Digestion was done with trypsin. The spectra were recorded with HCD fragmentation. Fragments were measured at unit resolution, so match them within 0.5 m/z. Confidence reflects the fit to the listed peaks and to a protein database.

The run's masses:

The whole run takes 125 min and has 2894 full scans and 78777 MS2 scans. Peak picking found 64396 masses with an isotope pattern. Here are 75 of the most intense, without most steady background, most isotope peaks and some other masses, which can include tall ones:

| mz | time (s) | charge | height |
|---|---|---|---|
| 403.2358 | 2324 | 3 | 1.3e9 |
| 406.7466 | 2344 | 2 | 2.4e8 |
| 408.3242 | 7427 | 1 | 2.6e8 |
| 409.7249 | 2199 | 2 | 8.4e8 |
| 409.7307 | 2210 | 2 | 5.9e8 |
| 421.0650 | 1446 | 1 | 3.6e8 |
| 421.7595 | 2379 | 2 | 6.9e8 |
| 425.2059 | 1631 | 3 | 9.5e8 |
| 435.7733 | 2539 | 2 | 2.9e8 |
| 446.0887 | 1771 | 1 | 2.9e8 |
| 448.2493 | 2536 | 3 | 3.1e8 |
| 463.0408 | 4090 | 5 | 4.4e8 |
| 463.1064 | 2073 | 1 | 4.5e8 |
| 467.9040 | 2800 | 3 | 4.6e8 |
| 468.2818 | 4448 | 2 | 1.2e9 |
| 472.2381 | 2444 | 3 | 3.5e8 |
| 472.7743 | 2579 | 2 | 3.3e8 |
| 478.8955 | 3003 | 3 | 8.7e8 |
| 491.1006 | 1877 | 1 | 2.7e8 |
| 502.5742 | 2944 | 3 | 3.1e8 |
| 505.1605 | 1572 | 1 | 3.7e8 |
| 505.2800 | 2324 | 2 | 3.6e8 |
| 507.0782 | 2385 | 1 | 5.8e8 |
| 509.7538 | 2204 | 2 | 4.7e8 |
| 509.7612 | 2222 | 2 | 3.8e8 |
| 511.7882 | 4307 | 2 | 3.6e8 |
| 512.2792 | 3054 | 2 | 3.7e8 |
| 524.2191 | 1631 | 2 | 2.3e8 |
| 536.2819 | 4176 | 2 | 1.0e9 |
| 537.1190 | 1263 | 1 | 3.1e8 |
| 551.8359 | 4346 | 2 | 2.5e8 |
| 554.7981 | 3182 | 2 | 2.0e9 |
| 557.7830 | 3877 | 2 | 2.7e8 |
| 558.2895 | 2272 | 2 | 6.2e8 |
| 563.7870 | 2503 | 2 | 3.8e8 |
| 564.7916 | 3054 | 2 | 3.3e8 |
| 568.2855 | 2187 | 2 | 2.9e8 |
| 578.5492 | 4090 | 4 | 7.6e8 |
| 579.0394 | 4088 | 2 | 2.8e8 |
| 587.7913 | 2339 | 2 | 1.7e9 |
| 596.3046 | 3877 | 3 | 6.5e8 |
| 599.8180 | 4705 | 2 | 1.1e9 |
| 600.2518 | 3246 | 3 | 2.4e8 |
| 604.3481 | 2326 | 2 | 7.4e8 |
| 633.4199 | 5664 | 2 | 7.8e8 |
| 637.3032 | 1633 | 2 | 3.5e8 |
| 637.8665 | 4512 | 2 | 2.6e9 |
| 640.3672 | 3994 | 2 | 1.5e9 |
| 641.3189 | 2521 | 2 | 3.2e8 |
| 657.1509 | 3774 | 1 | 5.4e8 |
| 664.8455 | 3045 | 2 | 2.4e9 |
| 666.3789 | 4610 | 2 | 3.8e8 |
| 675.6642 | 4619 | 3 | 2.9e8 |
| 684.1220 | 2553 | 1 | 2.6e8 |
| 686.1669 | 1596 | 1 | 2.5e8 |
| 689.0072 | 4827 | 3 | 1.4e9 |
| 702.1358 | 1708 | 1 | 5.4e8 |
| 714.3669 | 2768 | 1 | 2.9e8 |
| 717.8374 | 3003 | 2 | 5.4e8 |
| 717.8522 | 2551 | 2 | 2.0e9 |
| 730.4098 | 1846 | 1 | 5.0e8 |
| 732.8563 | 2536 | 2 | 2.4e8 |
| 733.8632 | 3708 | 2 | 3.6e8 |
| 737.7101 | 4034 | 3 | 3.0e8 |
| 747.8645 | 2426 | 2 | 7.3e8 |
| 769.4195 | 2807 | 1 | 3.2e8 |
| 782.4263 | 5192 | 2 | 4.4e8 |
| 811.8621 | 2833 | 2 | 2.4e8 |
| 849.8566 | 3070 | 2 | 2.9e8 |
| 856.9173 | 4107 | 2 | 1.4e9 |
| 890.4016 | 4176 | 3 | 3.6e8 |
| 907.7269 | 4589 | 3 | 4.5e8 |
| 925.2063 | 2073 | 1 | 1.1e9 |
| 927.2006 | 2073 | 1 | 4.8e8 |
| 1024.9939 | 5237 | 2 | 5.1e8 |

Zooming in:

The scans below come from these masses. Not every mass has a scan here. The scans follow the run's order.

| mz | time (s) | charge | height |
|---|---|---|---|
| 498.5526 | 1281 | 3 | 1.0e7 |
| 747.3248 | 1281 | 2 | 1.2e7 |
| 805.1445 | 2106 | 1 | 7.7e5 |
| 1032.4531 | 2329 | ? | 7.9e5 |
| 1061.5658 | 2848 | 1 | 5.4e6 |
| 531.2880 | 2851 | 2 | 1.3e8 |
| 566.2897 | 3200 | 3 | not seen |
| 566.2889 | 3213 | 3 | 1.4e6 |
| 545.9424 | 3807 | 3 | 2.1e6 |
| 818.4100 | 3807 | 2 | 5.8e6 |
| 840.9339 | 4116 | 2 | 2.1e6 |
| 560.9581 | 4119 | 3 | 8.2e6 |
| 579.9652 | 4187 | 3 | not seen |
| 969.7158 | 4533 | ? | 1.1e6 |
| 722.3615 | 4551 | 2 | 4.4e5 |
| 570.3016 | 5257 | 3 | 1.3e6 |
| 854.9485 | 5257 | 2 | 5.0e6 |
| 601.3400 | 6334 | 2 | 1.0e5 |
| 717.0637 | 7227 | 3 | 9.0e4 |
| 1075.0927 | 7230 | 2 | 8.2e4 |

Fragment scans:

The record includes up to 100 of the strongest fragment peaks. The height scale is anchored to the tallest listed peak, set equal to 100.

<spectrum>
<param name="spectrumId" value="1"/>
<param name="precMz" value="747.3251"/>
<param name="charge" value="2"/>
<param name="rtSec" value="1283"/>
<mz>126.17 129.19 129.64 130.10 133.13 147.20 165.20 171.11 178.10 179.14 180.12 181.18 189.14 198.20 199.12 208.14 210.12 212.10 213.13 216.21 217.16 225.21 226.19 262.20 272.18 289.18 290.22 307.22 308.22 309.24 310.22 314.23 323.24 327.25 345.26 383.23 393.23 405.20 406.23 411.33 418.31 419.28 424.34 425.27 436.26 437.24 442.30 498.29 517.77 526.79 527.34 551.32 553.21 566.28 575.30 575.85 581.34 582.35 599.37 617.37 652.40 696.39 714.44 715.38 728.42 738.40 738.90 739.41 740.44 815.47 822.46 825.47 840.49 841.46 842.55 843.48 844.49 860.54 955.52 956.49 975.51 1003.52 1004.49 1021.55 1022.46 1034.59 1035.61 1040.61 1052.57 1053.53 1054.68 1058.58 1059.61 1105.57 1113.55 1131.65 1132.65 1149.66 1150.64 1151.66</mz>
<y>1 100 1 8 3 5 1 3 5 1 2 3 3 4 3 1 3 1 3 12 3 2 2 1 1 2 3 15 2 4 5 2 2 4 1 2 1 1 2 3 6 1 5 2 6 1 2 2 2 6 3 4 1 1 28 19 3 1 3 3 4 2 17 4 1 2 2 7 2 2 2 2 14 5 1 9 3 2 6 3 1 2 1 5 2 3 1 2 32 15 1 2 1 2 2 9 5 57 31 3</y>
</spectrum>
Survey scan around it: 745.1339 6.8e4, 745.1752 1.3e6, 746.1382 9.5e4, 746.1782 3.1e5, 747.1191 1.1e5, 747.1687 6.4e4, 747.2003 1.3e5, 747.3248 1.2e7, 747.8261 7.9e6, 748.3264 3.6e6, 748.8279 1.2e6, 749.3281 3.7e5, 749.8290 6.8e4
Matches:
1. ESKPPDTSTDEC(+57.02)K	99%
Peaks accounted for: y1-H2O at 129.19, y1 at 147.20, a2 at 189.14, b2 at 217.16, y2-H2O at 289.18, y2-NH3 at 290.22, y2 at 307.22, b3-H2O at 327.25, y3-H2O at 418.31, b4-H2O at 424.34, y3 at 436.26, y3 iso1 at 437.24, b4 at 442.30, y9++ at 526.79, y4 at 551.32, y10++ at 575.30, y5 at 652.40, y6 at 739.41, y6 iso1 at 740.44, y7 at 840.49, y7 iso1 at 841.46, y8 at 955.52, y8 iso1 at 956.49, y9-H2O at 1034.59, y9 at 1052.57, y9 iso1 at 1053.53, y10-H2O at 1131.65, y10 at 1149.66, y10 iso1 at 1150.64

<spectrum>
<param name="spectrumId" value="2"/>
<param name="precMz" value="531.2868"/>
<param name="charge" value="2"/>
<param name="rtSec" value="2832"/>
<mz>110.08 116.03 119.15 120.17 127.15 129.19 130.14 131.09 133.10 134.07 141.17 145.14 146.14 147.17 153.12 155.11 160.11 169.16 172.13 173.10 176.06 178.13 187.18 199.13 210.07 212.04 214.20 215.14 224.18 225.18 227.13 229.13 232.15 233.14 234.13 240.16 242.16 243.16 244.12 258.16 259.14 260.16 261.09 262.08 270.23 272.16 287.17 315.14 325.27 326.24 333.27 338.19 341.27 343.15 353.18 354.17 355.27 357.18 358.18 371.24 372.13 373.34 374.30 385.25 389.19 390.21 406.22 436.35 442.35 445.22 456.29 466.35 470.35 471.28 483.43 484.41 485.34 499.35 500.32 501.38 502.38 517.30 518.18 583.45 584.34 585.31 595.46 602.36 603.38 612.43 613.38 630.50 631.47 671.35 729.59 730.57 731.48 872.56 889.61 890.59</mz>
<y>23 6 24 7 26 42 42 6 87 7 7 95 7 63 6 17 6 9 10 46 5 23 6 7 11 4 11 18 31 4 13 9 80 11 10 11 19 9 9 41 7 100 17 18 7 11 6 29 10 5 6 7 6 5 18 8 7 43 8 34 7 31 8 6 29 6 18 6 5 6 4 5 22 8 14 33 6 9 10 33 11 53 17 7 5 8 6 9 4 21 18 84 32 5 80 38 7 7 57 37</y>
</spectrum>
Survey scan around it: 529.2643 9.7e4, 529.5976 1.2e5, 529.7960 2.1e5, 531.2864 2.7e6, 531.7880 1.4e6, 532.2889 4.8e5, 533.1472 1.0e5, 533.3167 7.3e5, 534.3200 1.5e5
Matches:
1. ATC(+57.02)VEQILK	99%
Peaks accounted for: y1-H2O at 129.19, a2 at 145.14, y1 at 147.17, b2-H2O at 155.11, b2 at 173.10, y2-H2O at 242.16, y2 at 260.16, b3-H2O at 315.14, b3 at 333.27, y3 at 373.34, y3 iso1 at 374.30, y4 at 501.38, y4 iso1 at 502.38, y5-H2O at 612.43, y5 at 630.50, y5 iso1 at 631.47, b6-H2O at 671.35, y6 at 729.59, y6 iso1 at 730.57, y7-NH3 at 872.56, y7 at 889.61, y7 iso1 at 890.59

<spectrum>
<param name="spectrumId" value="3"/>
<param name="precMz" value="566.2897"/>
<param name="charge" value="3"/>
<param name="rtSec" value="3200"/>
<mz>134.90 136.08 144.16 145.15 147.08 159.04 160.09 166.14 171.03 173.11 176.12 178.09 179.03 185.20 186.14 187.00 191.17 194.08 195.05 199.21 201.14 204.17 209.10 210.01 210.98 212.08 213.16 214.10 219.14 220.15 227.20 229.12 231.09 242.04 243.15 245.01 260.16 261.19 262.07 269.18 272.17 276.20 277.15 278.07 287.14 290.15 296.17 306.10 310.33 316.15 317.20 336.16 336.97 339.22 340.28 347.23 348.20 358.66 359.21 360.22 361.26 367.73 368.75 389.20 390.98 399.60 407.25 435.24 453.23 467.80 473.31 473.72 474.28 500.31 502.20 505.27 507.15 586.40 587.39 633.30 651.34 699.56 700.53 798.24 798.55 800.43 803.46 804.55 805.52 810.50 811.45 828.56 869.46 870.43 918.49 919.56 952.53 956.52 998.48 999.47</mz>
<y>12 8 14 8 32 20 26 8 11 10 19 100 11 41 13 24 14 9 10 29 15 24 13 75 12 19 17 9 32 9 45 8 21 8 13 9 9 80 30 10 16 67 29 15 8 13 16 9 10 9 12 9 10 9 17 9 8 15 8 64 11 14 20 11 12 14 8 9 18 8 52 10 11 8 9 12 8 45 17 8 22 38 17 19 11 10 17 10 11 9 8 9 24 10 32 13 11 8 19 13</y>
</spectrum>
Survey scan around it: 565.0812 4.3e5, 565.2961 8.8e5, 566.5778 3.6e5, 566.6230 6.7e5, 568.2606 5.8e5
Matches:
1. TPHAEDM(+15.99)AELIIVGGK	99%
Peaks accounted for: y1 at 147.08, b2 at 199.21, y2 at 204.17, y3-H2O at 243.15, y3 at 261.19, b3 at 336.16, y4 at 360.22, y4 iso1 at 361.26, b4-H2O at 389.20, b4 at 407.25, b8++ at 435.24, y5 at 473.31, y6 at 586.40, y6 iso1 at 587.39, b6-H2O at 633.30, b6 at 651.34, y7 at 699.56, y7 iso1 at 700.53, y15++ at 798.55, y8 at 828.56, b8 at 869.46, b8 iso1 at 870.43, b9 at 998.48, b9 iso1 at 999.47

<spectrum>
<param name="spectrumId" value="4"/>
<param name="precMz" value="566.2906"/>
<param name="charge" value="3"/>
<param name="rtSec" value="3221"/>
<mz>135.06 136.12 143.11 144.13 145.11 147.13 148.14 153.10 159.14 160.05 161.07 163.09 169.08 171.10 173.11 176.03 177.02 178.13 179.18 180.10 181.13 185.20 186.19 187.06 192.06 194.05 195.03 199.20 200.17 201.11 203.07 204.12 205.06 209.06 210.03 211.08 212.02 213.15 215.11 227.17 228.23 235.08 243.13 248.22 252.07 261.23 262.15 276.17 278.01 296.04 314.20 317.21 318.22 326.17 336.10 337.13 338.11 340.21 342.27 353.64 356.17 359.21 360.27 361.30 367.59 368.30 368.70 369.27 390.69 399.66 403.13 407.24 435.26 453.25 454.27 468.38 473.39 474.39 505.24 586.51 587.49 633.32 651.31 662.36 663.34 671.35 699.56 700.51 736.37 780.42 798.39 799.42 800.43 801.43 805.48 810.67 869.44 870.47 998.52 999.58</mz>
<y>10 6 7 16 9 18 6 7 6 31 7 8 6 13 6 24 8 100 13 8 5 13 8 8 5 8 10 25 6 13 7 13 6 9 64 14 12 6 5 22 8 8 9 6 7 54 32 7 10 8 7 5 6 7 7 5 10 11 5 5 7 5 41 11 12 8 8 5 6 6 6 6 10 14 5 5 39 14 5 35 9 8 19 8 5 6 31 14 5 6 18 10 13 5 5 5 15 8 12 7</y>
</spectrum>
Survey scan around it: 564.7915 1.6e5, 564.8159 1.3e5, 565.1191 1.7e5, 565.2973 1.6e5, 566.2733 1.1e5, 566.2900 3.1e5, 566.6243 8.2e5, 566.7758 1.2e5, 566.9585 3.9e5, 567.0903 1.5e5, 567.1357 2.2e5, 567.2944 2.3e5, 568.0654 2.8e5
The same precursor as scan 3 and at about the same time. Shared peaks include scan 3's b9, y1, y2, y3, y4, y5, y6 and y7.
Matches:
1. TPHAEDM(+15.99)AELIIVGGK	99%
Peaks accounted for: y1 at 147.13, a2 at 171.10, b2 at 199.20, y2 at 204.12, y3 at 261.23, b3-H2O at 318.22, y4-H2O at 342.27, y4 at 360.27, y4 iso1 at 361.30, b4 at 407.24, b8++ at 435.26, y5 at 473.39, y5 iso1 at 474.39, y6 at 586.51, y6 iso1 at 587.49, b6-H2O at 633.32, b6 at 651.31, y7 at 699.56, y7 iso1 at 700.51, b7 at 798.39, b7 iso1 at 799.42, b8 at 869.44, b8 iso1 at 870.47, b9 at 998.52, b9 iso1 at 999.58

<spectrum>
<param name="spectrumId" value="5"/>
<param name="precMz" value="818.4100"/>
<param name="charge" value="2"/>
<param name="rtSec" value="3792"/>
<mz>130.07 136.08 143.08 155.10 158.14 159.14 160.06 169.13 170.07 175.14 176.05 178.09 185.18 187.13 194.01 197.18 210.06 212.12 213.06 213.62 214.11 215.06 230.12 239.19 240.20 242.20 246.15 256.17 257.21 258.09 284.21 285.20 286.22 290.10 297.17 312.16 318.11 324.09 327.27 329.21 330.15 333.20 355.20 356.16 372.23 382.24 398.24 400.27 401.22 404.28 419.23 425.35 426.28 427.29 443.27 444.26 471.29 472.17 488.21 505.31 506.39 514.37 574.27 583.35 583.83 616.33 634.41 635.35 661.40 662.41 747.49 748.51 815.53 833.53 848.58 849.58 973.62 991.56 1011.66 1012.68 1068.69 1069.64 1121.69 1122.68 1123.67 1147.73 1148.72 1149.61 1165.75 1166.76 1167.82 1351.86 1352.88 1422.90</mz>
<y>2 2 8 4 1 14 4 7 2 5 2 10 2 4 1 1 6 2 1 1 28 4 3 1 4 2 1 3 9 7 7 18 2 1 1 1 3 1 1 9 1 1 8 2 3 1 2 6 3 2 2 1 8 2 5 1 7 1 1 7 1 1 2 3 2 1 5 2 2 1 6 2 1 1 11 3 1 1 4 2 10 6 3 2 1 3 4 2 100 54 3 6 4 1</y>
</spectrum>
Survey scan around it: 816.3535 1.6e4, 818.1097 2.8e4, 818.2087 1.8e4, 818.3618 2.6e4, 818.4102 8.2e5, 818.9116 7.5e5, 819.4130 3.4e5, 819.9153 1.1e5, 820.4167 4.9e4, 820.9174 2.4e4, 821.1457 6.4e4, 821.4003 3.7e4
Matches:
1. AAAAWPGYTLETASAR	99%
Peaks accounted for: imm(Y) at 136.08, b2 at 143.08, imm(W) at 159.14, y1 at 175.14, b3 at 214.11, a4 at 257.21, b4 at 285.20, a5 at 443.27, b5 at 471.29, b5 iso1 at 472.17, y5 at 505.31, y5 iso1 at 506.39, y11++ at 583.35, y6 at 634.41, y6 iso1 at 635.35, y7 at 747.49, y7 iso1 at 748.51, y8 at 848.58, y8 iso1 at 849.58, y9 at 1011.66, y9 iso1 at 1012.68, y10 at 1068.69, y10 iso1 at 1069.64, y11-H2O at 1147.73, y11-NH3 at 1148.72, y11-NH3 iso1 at 1149.61, y11 at 1165.75, y11 iso1 at 1166.76, y12 at 1351.86, y12 iso1 at 1352.88

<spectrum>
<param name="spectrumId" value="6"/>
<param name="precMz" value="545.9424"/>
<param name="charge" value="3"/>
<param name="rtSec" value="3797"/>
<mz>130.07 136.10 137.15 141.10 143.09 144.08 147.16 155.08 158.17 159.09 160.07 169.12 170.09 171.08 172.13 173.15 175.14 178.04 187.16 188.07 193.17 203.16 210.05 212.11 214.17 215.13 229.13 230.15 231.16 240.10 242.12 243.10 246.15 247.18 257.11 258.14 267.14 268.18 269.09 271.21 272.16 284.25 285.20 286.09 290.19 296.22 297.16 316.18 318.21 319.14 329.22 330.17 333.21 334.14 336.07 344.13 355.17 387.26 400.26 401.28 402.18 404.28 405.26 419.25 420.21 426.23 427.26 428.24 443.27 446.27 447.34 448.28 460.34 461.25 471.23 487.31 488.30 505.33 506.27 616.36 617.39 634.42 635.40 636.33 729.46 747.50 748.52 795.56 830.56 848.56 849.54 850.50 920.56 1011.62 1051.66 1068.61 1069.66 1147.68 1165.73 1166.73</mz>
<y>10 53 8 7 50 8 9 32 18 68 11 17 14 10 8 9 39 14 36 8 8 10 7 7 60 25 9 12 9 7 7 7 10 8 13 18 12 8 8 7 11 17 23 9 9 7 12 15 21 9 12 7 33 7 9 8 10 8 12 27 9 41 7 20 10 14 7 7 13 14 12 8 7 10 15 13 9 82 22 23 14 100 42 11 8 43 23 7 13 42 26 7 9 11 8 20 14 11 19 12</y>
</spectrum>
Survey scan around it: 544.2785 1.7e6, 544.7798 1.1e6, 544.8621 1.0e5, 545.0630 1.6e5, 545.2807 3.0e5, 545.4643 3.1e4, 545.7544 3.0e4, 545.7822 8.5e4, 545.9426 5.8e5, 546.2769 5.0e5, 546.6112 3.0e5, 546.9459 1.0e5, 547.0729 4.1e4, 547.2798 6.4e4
Same neutral mass as scan 5, in a different charge state and at about the same time. Recurring here: scan 5's y1, y5, y6, y7, y8, y9, y10 and y11.
Matches:
1. AAAAWPGYTLETASAR	99%
Peaks accounted for: imm(Y) at 136.10, b2 at 143.09, y1-NH3 at 158.17, imm(W) at 159.09, y1 at 175.14, b3 at 214.17, y2 at 246.15, b4 at 285.20, y3-NH3 at 316.18, y3 at 333.21, y4-NH3 at 387.26, y4 at 404.28, y4 iso1 at 405.26, a5 at 443.27, b5 at 471.23, y5-H2O at 487.31, y5 at 505.33, y6-H2O at 616.36, y6 at 634.42, y6 iso1 at 635.40, y7-H2O at 729.46, y7 at 747.50, y7 iso1 at 748.52, y8 at 848.56, y8 iso1 at 849.54, y9 at 1011.62, y10 at 1068.61, y10 iso1 at 1069.66, y11 at 1165.73, y11 iso1 at 1166.73

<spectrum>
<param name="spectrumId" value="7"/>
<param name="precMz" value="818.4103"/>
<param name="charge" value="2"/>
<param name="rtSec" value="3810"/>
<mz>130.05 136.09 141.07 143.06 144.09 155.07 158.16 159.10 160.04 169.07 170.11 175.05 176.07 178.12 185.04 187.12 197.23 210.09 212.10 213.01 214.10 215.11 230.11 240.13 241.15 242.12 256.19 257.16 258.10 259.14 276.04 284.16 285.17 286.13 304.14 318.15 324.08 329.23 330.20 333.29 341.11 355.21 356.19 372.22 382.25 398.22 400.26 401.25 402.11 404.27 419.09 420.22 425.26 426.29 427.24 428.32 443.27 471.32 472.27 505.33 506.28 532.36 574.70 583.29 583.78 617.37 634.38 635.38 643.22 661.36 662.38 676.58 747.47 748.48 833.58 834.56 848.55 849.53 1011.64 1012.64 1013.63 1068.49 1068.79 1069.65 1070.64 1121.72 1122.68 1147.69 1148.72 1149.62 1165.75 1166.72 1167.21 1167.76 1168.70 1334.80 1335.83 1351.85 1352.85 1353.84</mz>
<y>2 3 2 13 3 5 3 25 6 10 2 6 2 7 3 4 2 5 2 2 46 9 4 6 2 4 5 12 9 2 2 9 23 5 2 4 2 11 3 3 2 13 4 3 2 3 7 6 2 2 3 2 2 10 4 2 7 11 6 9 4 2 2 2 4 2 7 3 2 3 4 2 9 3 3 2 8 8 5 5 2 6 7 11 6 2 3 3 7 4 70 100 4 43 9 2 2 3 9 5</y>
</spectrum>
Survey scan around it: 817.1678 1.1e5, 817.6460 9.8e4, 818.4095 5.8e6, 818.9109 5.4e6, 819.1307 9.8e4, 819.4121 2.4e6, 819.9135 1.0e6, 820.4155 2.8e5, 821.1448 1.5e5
The same precursor as scan 5 and at about the same time. Recurring here: scan 5's y5, y6, y7, y8, y9, y10, y11 and y12.
Matches:
1. AAAAWPGYTLETASAR	99%
Peaks accounted for: imm(Y) at 136.09, b2 at 143.06, y1-NH3 at 158.16, imm(W) at 159.10, y1 at 175.05, b3 at 214.10, a4 at 257.16, b4 at 285.17, y3 at 333.29, y4 at 404.27, a5 at 443.27, b5 at 471.32, y5 at 505.33, y6 at 634.38, y6 iso1 at 635.38, y7 at 747.47, y7 iso1 at 748.48, y8 at 848.55, y9 at 1011.64, y10 at 1068.49, y11-H2O at 1147.69, y11 at 1165.75, y12 at 1351.85

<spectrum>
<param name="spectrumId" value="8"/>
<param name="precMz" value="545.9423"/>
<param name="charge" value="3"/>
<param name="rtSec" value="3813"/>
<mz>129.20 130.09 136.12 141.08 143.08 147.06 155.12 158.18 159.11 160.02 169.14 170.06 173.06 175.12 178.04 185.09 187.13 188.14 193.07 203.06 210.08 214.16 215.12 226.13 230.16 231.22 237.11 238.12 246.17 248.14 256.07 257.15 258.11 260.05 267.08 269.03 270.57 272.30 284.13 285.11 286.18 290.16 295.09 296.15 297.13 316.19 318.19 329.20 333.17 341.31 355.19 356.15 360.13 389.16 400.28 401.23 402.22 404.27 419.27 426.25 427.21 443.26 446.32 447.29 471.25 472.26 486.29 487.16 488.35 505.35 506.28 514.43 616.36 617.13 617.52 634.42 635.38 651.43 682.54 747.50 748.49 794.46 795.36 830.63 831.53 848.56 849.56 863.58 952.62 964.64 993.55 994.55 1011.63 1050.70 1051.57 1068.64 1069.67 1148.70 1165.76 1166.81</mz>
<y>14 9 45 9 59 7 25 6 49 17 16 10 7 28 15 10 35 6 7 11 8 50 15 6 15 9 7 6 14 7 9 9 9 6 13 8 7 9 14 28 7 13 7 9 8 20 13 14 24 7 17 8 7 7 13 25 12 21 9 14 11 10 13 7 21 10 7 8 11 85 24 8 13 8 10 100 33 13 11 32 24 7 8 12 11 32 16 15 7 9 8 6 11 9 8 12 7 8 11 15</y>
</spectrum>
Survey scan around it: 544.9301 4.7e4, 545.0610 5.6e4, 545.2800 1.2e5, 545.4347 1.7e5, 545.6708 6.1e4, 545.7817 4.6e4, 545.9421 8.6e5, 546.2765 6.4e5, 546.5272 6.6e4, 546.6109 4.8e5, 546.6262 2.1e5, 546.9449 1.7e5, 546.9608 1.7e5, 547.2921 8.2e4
Same precursor as scan 6 and at about the same time. Shared peaks include that scan's y3, y4, y5, y6, y8, y9, y10 and y11.
Matches:
1. AAAAWPGYTLETASAR	99%
Peaks accounted for: imm(Y) at 136.12, b2 at 143.08, y1-NH3 at 158.18, imm(W) at 159.11, y1 at 175.12, b3 at 214.16, y2 at 246.17, a4 at 257.15, b4 at 285.11, y3-NH3 at 316.19, y3 at 333.17, y4 at 404.27, a5 at 443.26, b5 at 471.25, y5 at 505.35, y6-H2O at 616.36, y6 at 634.42, y6 iso1 at 635.38, y7 or y14++ at 747.50, y8 at 848.56, y8 iso1 at 849.56, y9 at 1011.63, y10 at 1068.64, y10 iso1 at 1069.67, y11 at 1165.76

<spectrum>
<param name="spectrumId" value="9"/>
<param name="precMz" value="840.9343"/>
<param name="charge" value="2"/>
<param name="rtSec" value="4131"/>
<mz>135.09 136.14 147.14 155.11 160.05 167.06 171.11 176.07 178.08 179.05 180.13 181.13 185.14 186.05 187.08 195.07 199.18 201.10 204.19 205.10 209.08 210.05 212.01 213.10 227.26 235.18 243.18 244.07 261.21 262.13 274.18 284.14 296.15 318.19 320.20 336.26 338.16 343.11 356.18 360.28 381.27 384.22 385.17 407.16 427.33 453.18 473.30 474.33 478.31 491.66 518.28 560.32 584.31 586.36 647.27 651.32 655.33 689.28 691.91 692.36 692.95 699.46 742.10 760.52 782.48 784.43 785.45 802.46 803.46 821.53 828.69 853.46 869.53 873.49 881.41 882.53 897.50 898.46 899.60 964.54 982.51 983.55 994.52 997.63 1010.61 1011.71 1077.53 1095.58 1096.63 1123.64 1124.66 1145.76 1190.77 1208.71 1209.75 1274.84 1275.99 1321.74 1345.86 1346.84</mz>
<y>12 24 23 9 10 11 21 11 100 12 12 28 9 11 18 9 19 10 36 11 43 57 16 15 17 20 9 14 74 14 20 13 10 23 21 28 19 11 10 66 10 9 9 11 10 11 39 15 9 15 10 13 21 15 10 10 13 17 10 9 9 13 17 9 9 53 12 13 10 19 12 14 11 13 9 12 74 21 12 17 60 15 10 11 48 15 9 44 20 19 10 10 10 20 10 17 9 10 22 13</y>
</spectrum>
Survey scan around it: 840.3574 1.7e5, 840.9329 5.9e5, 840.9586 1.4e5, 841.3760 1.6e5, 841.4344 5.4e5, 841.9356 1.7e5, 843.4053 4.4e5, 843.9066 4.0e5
Against scan 3, the neutral mass is about 15.99 Da lighter. Recurring here: scan 3's y1, y2, y3, y4, y5, y6, y7 and y8. Moved by the same mass: that scan's b8 to 853.46, b9 to 982.51.
Matches:
1. TPHAEDMAELIIVGGK	99%
Peaks accounted for: y1 at 147.14, a2 at 171.11, b2-H2O at 181.13, b2 at 199.18, y2 at 204.19, y3-H2O at 243.18, y3 at 261.21, b3-H2O at 318.19, b3 at 336.26, y4 at 360.28, b4 at 407.16, y5 at 473.30, y5 iso1 at 474.33, b5-H2O at 518.28, y6 at 586.36, b6 at 651.32, y7 at 699.46, y14++ at 742.10, b7 at 782.48, y8 at 828.69, b8 at 853.46, y9 at 899.60, b9-H2O at 964.54, b9 at 982.51, b9 iso1 at 983.55, b10-H2O at 1077.53, b10 at 1095.58, b10 iso1 at 1096.63, y11 at 1145.76, b11 at 1208.71, b11 iso1 at 1209.75, y12 at 1274.84, y12 iso1 at 1275.99, b12 at 1321.74, y13 at 1345.86, y13 iso1 at 1346.84

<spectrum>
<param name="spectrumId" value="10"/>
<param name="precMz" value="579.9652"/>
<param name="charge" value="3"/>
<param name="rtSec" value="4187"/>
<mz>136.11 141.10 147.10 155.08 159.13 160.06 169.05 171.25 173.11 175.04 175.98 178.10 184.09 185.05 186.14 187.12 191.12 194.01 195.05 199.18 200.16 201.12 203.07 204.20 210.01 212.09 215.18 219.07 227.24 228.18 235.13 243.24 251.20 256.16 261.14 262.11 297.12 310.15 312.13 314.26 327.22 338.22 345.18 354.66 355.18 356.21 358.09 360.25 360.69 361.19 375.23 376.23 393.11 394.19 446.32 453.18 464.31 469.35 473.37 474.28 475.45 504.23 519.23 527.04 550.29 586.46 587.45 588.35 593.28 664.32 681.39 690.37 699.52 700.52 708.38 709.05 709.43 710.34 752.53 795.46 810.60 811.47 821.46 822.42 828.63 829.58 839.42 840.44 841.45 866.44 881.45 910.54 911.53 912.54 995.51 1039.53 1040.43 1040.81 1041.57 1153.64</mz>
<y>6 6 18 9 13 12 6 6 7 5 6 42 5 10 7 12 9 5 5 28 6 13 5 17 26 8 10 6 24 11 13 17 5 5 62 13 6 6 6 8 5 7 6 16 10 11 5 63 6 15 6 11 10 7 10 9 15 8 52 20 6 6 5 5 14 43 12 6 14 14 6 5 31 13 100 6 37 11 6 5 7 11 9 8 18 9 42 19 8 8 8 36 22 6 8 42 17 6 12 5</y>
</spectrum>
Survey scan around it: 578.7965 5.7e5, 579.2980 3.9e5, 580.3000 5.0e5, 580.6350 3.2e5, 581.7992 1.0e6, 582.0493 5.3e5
Against scan 9, the neutral mass is about 57.02 Da heavier. The peaks in common include that scan's y1, y2, y3, y4, y5, y6, y7 and y8. Shifted by that mass: that scan's b2 to 256.16, b3 to 393.11, b4 to 464.31, b6 to 708.38, b7 to 839.42.
Matches:
1. (+57.02)-TPHAEDMAELIIVGGK	70%
2. TPH(+57.02)AEDMAELIIVGGK	5%
The peaks do not settle the modification site.
Peaks accounted for under the best match: y1 at 147.10, b1 at 159.13, y2-NH3 at 187.12, y2 at 204.20, y3-H2O at 243.24, b2 at 256.16, y3 at 261.14, b6++ at 354.66, y4 at 360.25, b3-H2O at 375.23, b3 at 393.11, b4-H2O at 446.32, b4 at 464.31, y5 at 473.37, y5 iso1 at 474.28, y6 at 586.46, y6 iso1 at 587.45, b5 at 593.28, y7 at 699.52, y7 iso1 at 700.52, b6 at 708.38, y8-H2O at 810.60, b7-H2O at 821.46, y8 at 828.63, y8 iso1 at 829.58, b7 at 839.42, b7 iso1 at 840.44, b8 at 910.54, b8 iso1 at 911.53, b9 at 1039.53, b9 iso1 at 1040.43

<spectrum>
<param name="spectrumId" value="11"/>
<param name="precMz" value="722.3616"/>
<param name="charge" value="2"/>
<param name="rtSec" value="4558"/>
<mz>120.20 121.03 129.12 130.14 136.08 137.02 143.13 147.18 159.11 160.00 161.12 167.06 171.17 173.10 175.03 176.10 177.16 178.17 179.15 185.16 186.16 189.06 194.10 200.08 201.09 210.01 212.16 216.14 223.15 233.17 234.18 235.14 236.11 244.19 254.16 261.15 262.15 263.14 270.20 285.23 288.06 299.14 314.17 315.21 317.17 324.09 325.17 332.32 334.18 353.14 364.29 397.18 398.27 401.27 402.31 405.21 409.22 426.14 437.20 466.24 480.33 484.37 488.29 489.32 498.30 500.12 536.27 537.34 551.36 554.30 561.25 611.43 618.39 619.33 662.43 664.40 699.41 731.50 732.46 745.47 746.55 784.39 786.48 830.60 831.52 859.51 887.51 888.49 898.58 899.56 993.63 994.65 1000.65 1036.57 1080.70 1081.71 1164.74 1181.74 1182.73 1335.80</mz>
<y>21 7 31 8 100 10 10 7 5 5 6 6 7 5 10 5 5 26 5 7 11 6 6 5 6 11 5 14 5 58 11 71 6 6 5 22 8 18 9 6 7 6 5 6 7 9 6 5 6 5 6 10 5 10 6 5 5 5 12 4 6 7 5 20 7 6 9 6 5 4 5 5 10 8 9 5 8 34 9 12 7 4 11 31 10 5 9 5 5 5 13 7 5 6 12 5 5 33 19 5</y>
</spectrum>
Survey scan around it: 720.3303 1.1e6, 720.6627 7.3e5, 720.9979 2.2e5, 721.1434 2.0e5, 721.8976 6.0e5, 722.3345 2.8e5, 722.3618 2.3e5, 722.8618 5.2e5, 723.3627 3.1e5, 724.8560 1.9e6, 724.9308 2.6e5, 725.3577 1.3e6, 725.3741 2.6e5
Matches:
1. YVTSYVLEH(+57.02)LY	65%
Peaks accounted for: a2 at 235.14, b2 at 263.14, b3 at 364.29, y3 at 489.32, y4 at 618.39, y5 at 731.50, y5 iso1 at 732.46, y6 at 830.60, y6 iso1 at 831.52, y7 at 993.63, y7 iso1 at 994.65, y8 at 1080.70, y8 iso1 at 1081.71, y9 at 1181.74, y9 iso1 at 1182.73

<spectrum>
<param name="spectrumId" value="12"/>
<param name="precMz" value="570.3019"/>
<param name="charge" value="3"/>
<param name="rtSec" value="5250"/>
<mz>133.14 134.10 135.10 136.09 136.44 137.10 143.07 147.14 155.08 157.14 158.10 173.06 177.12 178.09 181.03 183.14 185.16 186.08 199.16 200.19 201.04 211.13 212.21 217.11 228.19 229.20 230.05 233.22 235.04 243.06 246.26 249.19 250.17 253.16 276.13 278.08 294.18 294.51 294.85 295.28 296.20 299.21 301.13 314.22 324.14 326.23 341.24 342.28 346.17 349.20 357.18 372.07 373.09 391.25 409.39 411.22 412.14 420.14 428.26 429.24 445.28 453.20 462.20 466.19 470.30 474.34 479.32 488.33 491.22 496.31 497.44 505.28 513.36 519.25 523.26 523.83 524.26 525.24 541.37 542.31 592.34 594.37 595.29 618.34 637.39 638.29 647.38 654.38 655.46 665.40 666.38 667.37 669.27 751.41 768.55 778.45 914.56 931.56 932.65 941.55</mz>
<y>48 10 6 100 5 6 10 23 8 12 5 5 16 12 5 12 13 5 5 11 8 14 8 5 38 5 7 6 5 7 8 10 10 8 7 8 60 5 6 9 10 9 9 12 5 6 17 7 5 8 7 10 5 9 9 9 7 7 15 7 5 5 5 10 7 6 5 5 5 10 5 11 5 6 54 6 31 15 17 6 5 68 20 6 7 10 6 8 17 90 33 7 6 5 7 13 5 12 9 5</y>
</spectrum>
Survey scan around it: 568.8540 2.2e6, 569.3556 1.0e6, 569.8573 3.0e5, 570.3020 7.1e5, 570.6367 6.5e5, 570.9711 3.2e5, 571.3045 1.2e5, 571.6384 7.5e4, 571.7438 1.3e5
Matches:
1. LNLEAINYLAAGGDFK	99%
Peaks accounted for: imm(Y) at 136.09, y1 at 147.14, a2 at 200.19, b2-NH3 at 211.13, b2 at 228.19, y2 at 294.18, b3 at 341.24, y3-H2O at 391.25, y3 at 409.39, y4 or b8++ at 466.19, b4 at 470.30, y5-H2O at 505.28, y5 at 523.26, b5 at 541.37, b5 iso1 at 542.31, y6 at 594.37, y6 iso1 at 595.29, b6-NH3 at 637.39, y7-H2O at 647.38, b6 at 654.38, y7 at 665.40, y7 iso1 at 666.38, b7-NH3 at 751.41, b7 at 768.55, y8 at 778.45, b8 at 931.56, b8 iso1 at 932.65, y9 at 941.55

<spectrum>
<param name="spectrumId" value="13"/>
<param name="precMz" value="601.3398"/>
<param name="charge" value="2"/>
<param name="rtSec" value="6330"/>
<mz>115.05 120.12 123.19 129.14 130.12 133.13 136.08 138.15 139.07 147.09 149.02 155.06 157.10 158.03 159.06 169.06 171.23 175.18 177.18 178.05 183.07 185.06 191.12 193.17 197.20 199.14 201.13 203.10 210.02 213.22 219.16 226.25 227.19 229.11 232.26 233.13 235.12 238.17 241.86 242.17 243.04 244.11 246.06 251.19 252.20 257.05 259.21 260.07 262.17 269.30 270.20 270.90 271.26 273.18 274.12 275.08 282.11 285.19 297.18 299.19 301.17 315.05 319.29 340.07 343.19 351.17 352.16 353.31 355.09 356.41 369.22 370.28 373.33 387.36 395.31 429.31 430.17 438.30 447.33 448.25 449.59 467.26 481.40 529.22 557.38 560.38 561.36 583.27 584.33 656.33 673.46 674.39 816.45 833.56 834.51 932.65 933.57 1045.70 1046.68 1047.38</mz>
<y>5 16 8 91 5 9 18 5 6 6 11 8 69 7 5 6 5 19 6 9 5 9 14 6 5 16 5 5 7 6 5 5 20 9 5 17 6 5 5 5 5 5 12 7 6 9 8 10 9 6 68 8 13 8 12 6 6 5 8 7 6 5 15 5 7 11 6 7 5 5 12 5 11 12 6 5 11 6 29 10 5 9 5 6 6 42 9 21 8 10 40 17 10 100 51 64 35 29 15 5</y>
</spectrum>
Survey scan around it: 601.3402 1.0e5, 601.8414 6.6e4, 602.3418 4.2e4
Matches:
1. RLVVPRETTM	99%
Peaks accounted for: a1 at 129.14, y2-H2O at 233.13, y2 at 251.19, b2 at 270.20, y5++ at 319.29, b3-H2O at 351.17, b3 at 369.22, y4 at 481.40, y7-NH3 at 816.45, y7 at 833.56, y7 iso1 at 834.51, y8 at 932.65, y8 iso1 at 933.57, y9 at 1045.70, y9 iso1 at 1046.68

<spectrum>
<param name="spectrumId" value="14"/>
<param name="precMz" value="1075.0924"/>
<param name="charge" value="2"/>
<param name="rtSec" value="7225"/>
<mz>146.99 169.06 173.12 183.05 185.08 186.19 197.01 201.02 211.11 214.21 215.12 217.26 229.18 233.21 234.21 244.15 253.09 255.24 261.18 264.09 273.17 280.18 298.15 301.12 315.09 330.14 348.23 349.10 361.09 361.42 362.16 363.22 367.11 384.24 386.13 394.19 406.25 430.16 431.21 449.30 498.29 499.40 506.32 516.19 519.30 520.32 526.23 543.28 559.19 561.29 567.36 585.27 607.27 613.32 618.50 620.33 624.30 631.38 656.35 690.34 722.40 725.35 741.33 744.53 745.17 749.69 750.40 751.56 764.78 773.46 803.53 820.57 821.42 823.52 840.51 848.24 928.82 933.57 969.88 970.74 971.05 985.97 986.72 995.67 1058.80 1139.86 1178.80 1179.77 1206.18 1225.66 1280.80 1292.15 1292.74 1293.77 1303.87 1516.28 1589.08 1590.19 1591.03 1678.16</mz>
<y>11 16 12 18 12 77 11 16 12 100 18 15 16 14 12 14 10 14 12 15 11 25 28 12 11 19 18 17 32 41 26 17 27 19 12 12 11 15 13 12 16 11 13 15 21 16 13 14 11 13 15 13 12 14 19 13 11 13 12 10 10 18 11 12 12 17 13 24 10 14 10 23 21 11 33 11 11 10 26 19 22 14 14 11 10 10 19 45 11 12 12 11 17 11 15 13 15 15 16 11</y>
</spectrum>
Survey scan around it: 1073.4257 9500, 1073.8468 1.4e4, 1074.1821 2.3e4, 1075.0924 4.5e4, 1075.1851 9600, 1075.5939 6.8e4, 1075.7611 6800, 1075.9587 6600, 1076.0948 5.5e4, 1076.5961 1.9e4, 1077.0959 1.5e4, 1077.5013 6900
Matches:
1. NVFISPLSISSALAMVLMGAK	75%
2. NVFISPLSLSSALAMVLMGAK	25%
These differ only by I and L, which have the same mass.
Peaks accounted for under the best match: a2 at 186.19, b2 at 214.21, b3 at 361.42, y4 at 406.25, y5 at 519.30, b5-H2O at 543.28, b5 at 561.29, y6 at 618.50, y7 at 749.69, y8-NH3 at 803.53, y8 at 820.57, b8-H2O at 840.51, y9 at 933.57, b10 at 1058.80, y12 at 1178.80, y16 at 1589.08, y16 iso1 at 1590.19

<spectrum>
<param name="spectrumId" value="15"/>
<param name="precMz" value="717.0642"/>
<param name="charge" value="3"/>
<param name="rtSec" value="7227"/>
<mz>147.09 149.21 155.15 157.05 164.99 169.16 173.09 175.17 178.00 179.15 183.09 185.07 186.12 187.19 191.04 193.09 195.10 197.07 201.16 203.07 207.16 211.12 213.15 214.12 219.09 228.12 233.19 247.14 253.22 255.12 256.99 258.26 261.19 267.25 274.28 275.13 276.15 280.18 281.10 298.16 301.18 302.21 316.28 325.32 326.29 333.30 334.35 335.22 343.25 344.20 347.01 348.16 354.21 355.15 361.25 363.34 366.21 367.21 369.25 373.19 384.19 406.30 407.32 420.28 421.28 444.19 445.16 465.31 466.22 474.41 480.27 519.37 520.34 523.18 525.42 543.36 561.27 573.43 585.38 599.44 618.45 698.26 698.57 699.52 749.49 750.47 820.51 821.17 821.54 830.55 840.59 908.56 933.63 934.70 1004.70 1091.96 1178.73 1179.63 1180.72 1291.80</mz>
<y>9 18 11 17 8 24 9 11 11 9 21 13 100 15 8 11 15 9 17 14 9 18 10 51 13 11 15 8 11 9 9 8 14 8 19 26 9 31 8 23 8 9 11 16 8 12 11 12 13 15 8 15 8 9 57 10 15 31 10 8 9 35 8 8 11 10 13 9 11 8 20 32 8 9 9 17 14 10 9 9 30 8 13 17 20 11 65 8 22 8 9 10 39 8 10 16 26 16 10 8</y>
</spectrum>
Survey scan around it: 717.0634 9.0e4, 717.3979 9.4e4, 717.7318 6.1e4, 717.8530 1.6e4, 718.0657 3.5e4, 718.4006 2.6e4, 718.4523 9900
Matches:
1. NVFISPLSISSALAMVLMGAK	75%
2. NVFISPLSLSSALAMVLMGAK	25%
These differ only by I and L, which have the same mass.
Peaks accounted for under the best match: y1 at 147.09, a2 at 186.12, y2-NH3 at 201.16, b2 at 214.12, y3-NH3 at 258.26, y3 at 275.13, a3 at 333.30, b3-H2O at 343.25, b3-NH3 at 344.20, b3 at 361.25, y4 at 406.30, y4 iso1 at 407.32, b4 at 474.41, y5 at 519.37, y5 iso1 at 520.34, b5-H2O at 543.36, b11++ at 573.43, y6 at 618.45, y7 at 749.49, y7 iso1 at 750.47, y8 at 820.51, a8 at 830.55, y9 at 933.63, y9 iso1 at 934.70, y10 at 1004.70, y12 at 1178.73, y12 iso1 at 1179.63, y13 at 1291.80

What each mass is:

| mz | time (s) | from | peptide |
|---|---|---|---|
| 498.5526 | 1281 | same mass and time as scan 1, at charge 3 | ESKPPDTSTDEC(+57.02)K |
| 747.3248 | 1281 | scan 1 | ESKPPDTSTDEC(+57.02)K |
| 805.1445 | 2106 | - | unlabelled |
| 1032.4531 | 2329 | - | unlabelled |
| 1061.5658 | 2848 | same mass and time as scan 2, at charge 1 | ATC(+57.02)VEQILK |
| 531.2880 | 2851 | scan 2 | ATC(+57.02)VEQILK |
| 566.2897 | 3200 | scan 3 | TPHAEDM(+15.99)AELIIVGGK |
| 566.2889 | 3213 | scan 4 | TPHAEDM(+15.99)AELIIVGGK |
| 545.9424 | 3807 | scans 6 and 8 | AAAAWPGYTLETASAR |
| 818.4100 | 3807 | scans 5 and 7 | AAAAWPGYTLETASAR |
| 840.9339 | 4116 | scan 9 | TPHAEDMAELIIVGGK |
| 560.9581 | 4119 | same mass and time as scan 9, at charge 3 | TPHAEDMAELIIVGGK |
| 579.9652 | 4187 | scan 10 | (+57.02)-TPHAEDMAELIIVGGK (uncertain) |
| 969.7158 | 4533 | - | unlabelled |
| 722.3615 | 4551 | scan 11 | YVTSYVLEH(+57.02)LY (uncertain) |
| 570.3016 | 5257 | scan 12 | LNLEAINYLAAGGDFK |
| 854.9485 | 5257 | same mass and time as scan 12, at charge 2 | LNLEAINYLAAGGDFK |
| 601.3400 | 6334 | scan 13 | RLVVPRETTM |
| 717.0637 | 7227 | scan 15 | NVFISPLSISSALAMVLMGAK (I or L uncertain) |
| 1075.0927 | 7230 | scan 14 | NVFISPLSISSALAMVLMGAK (I or L uncertain) |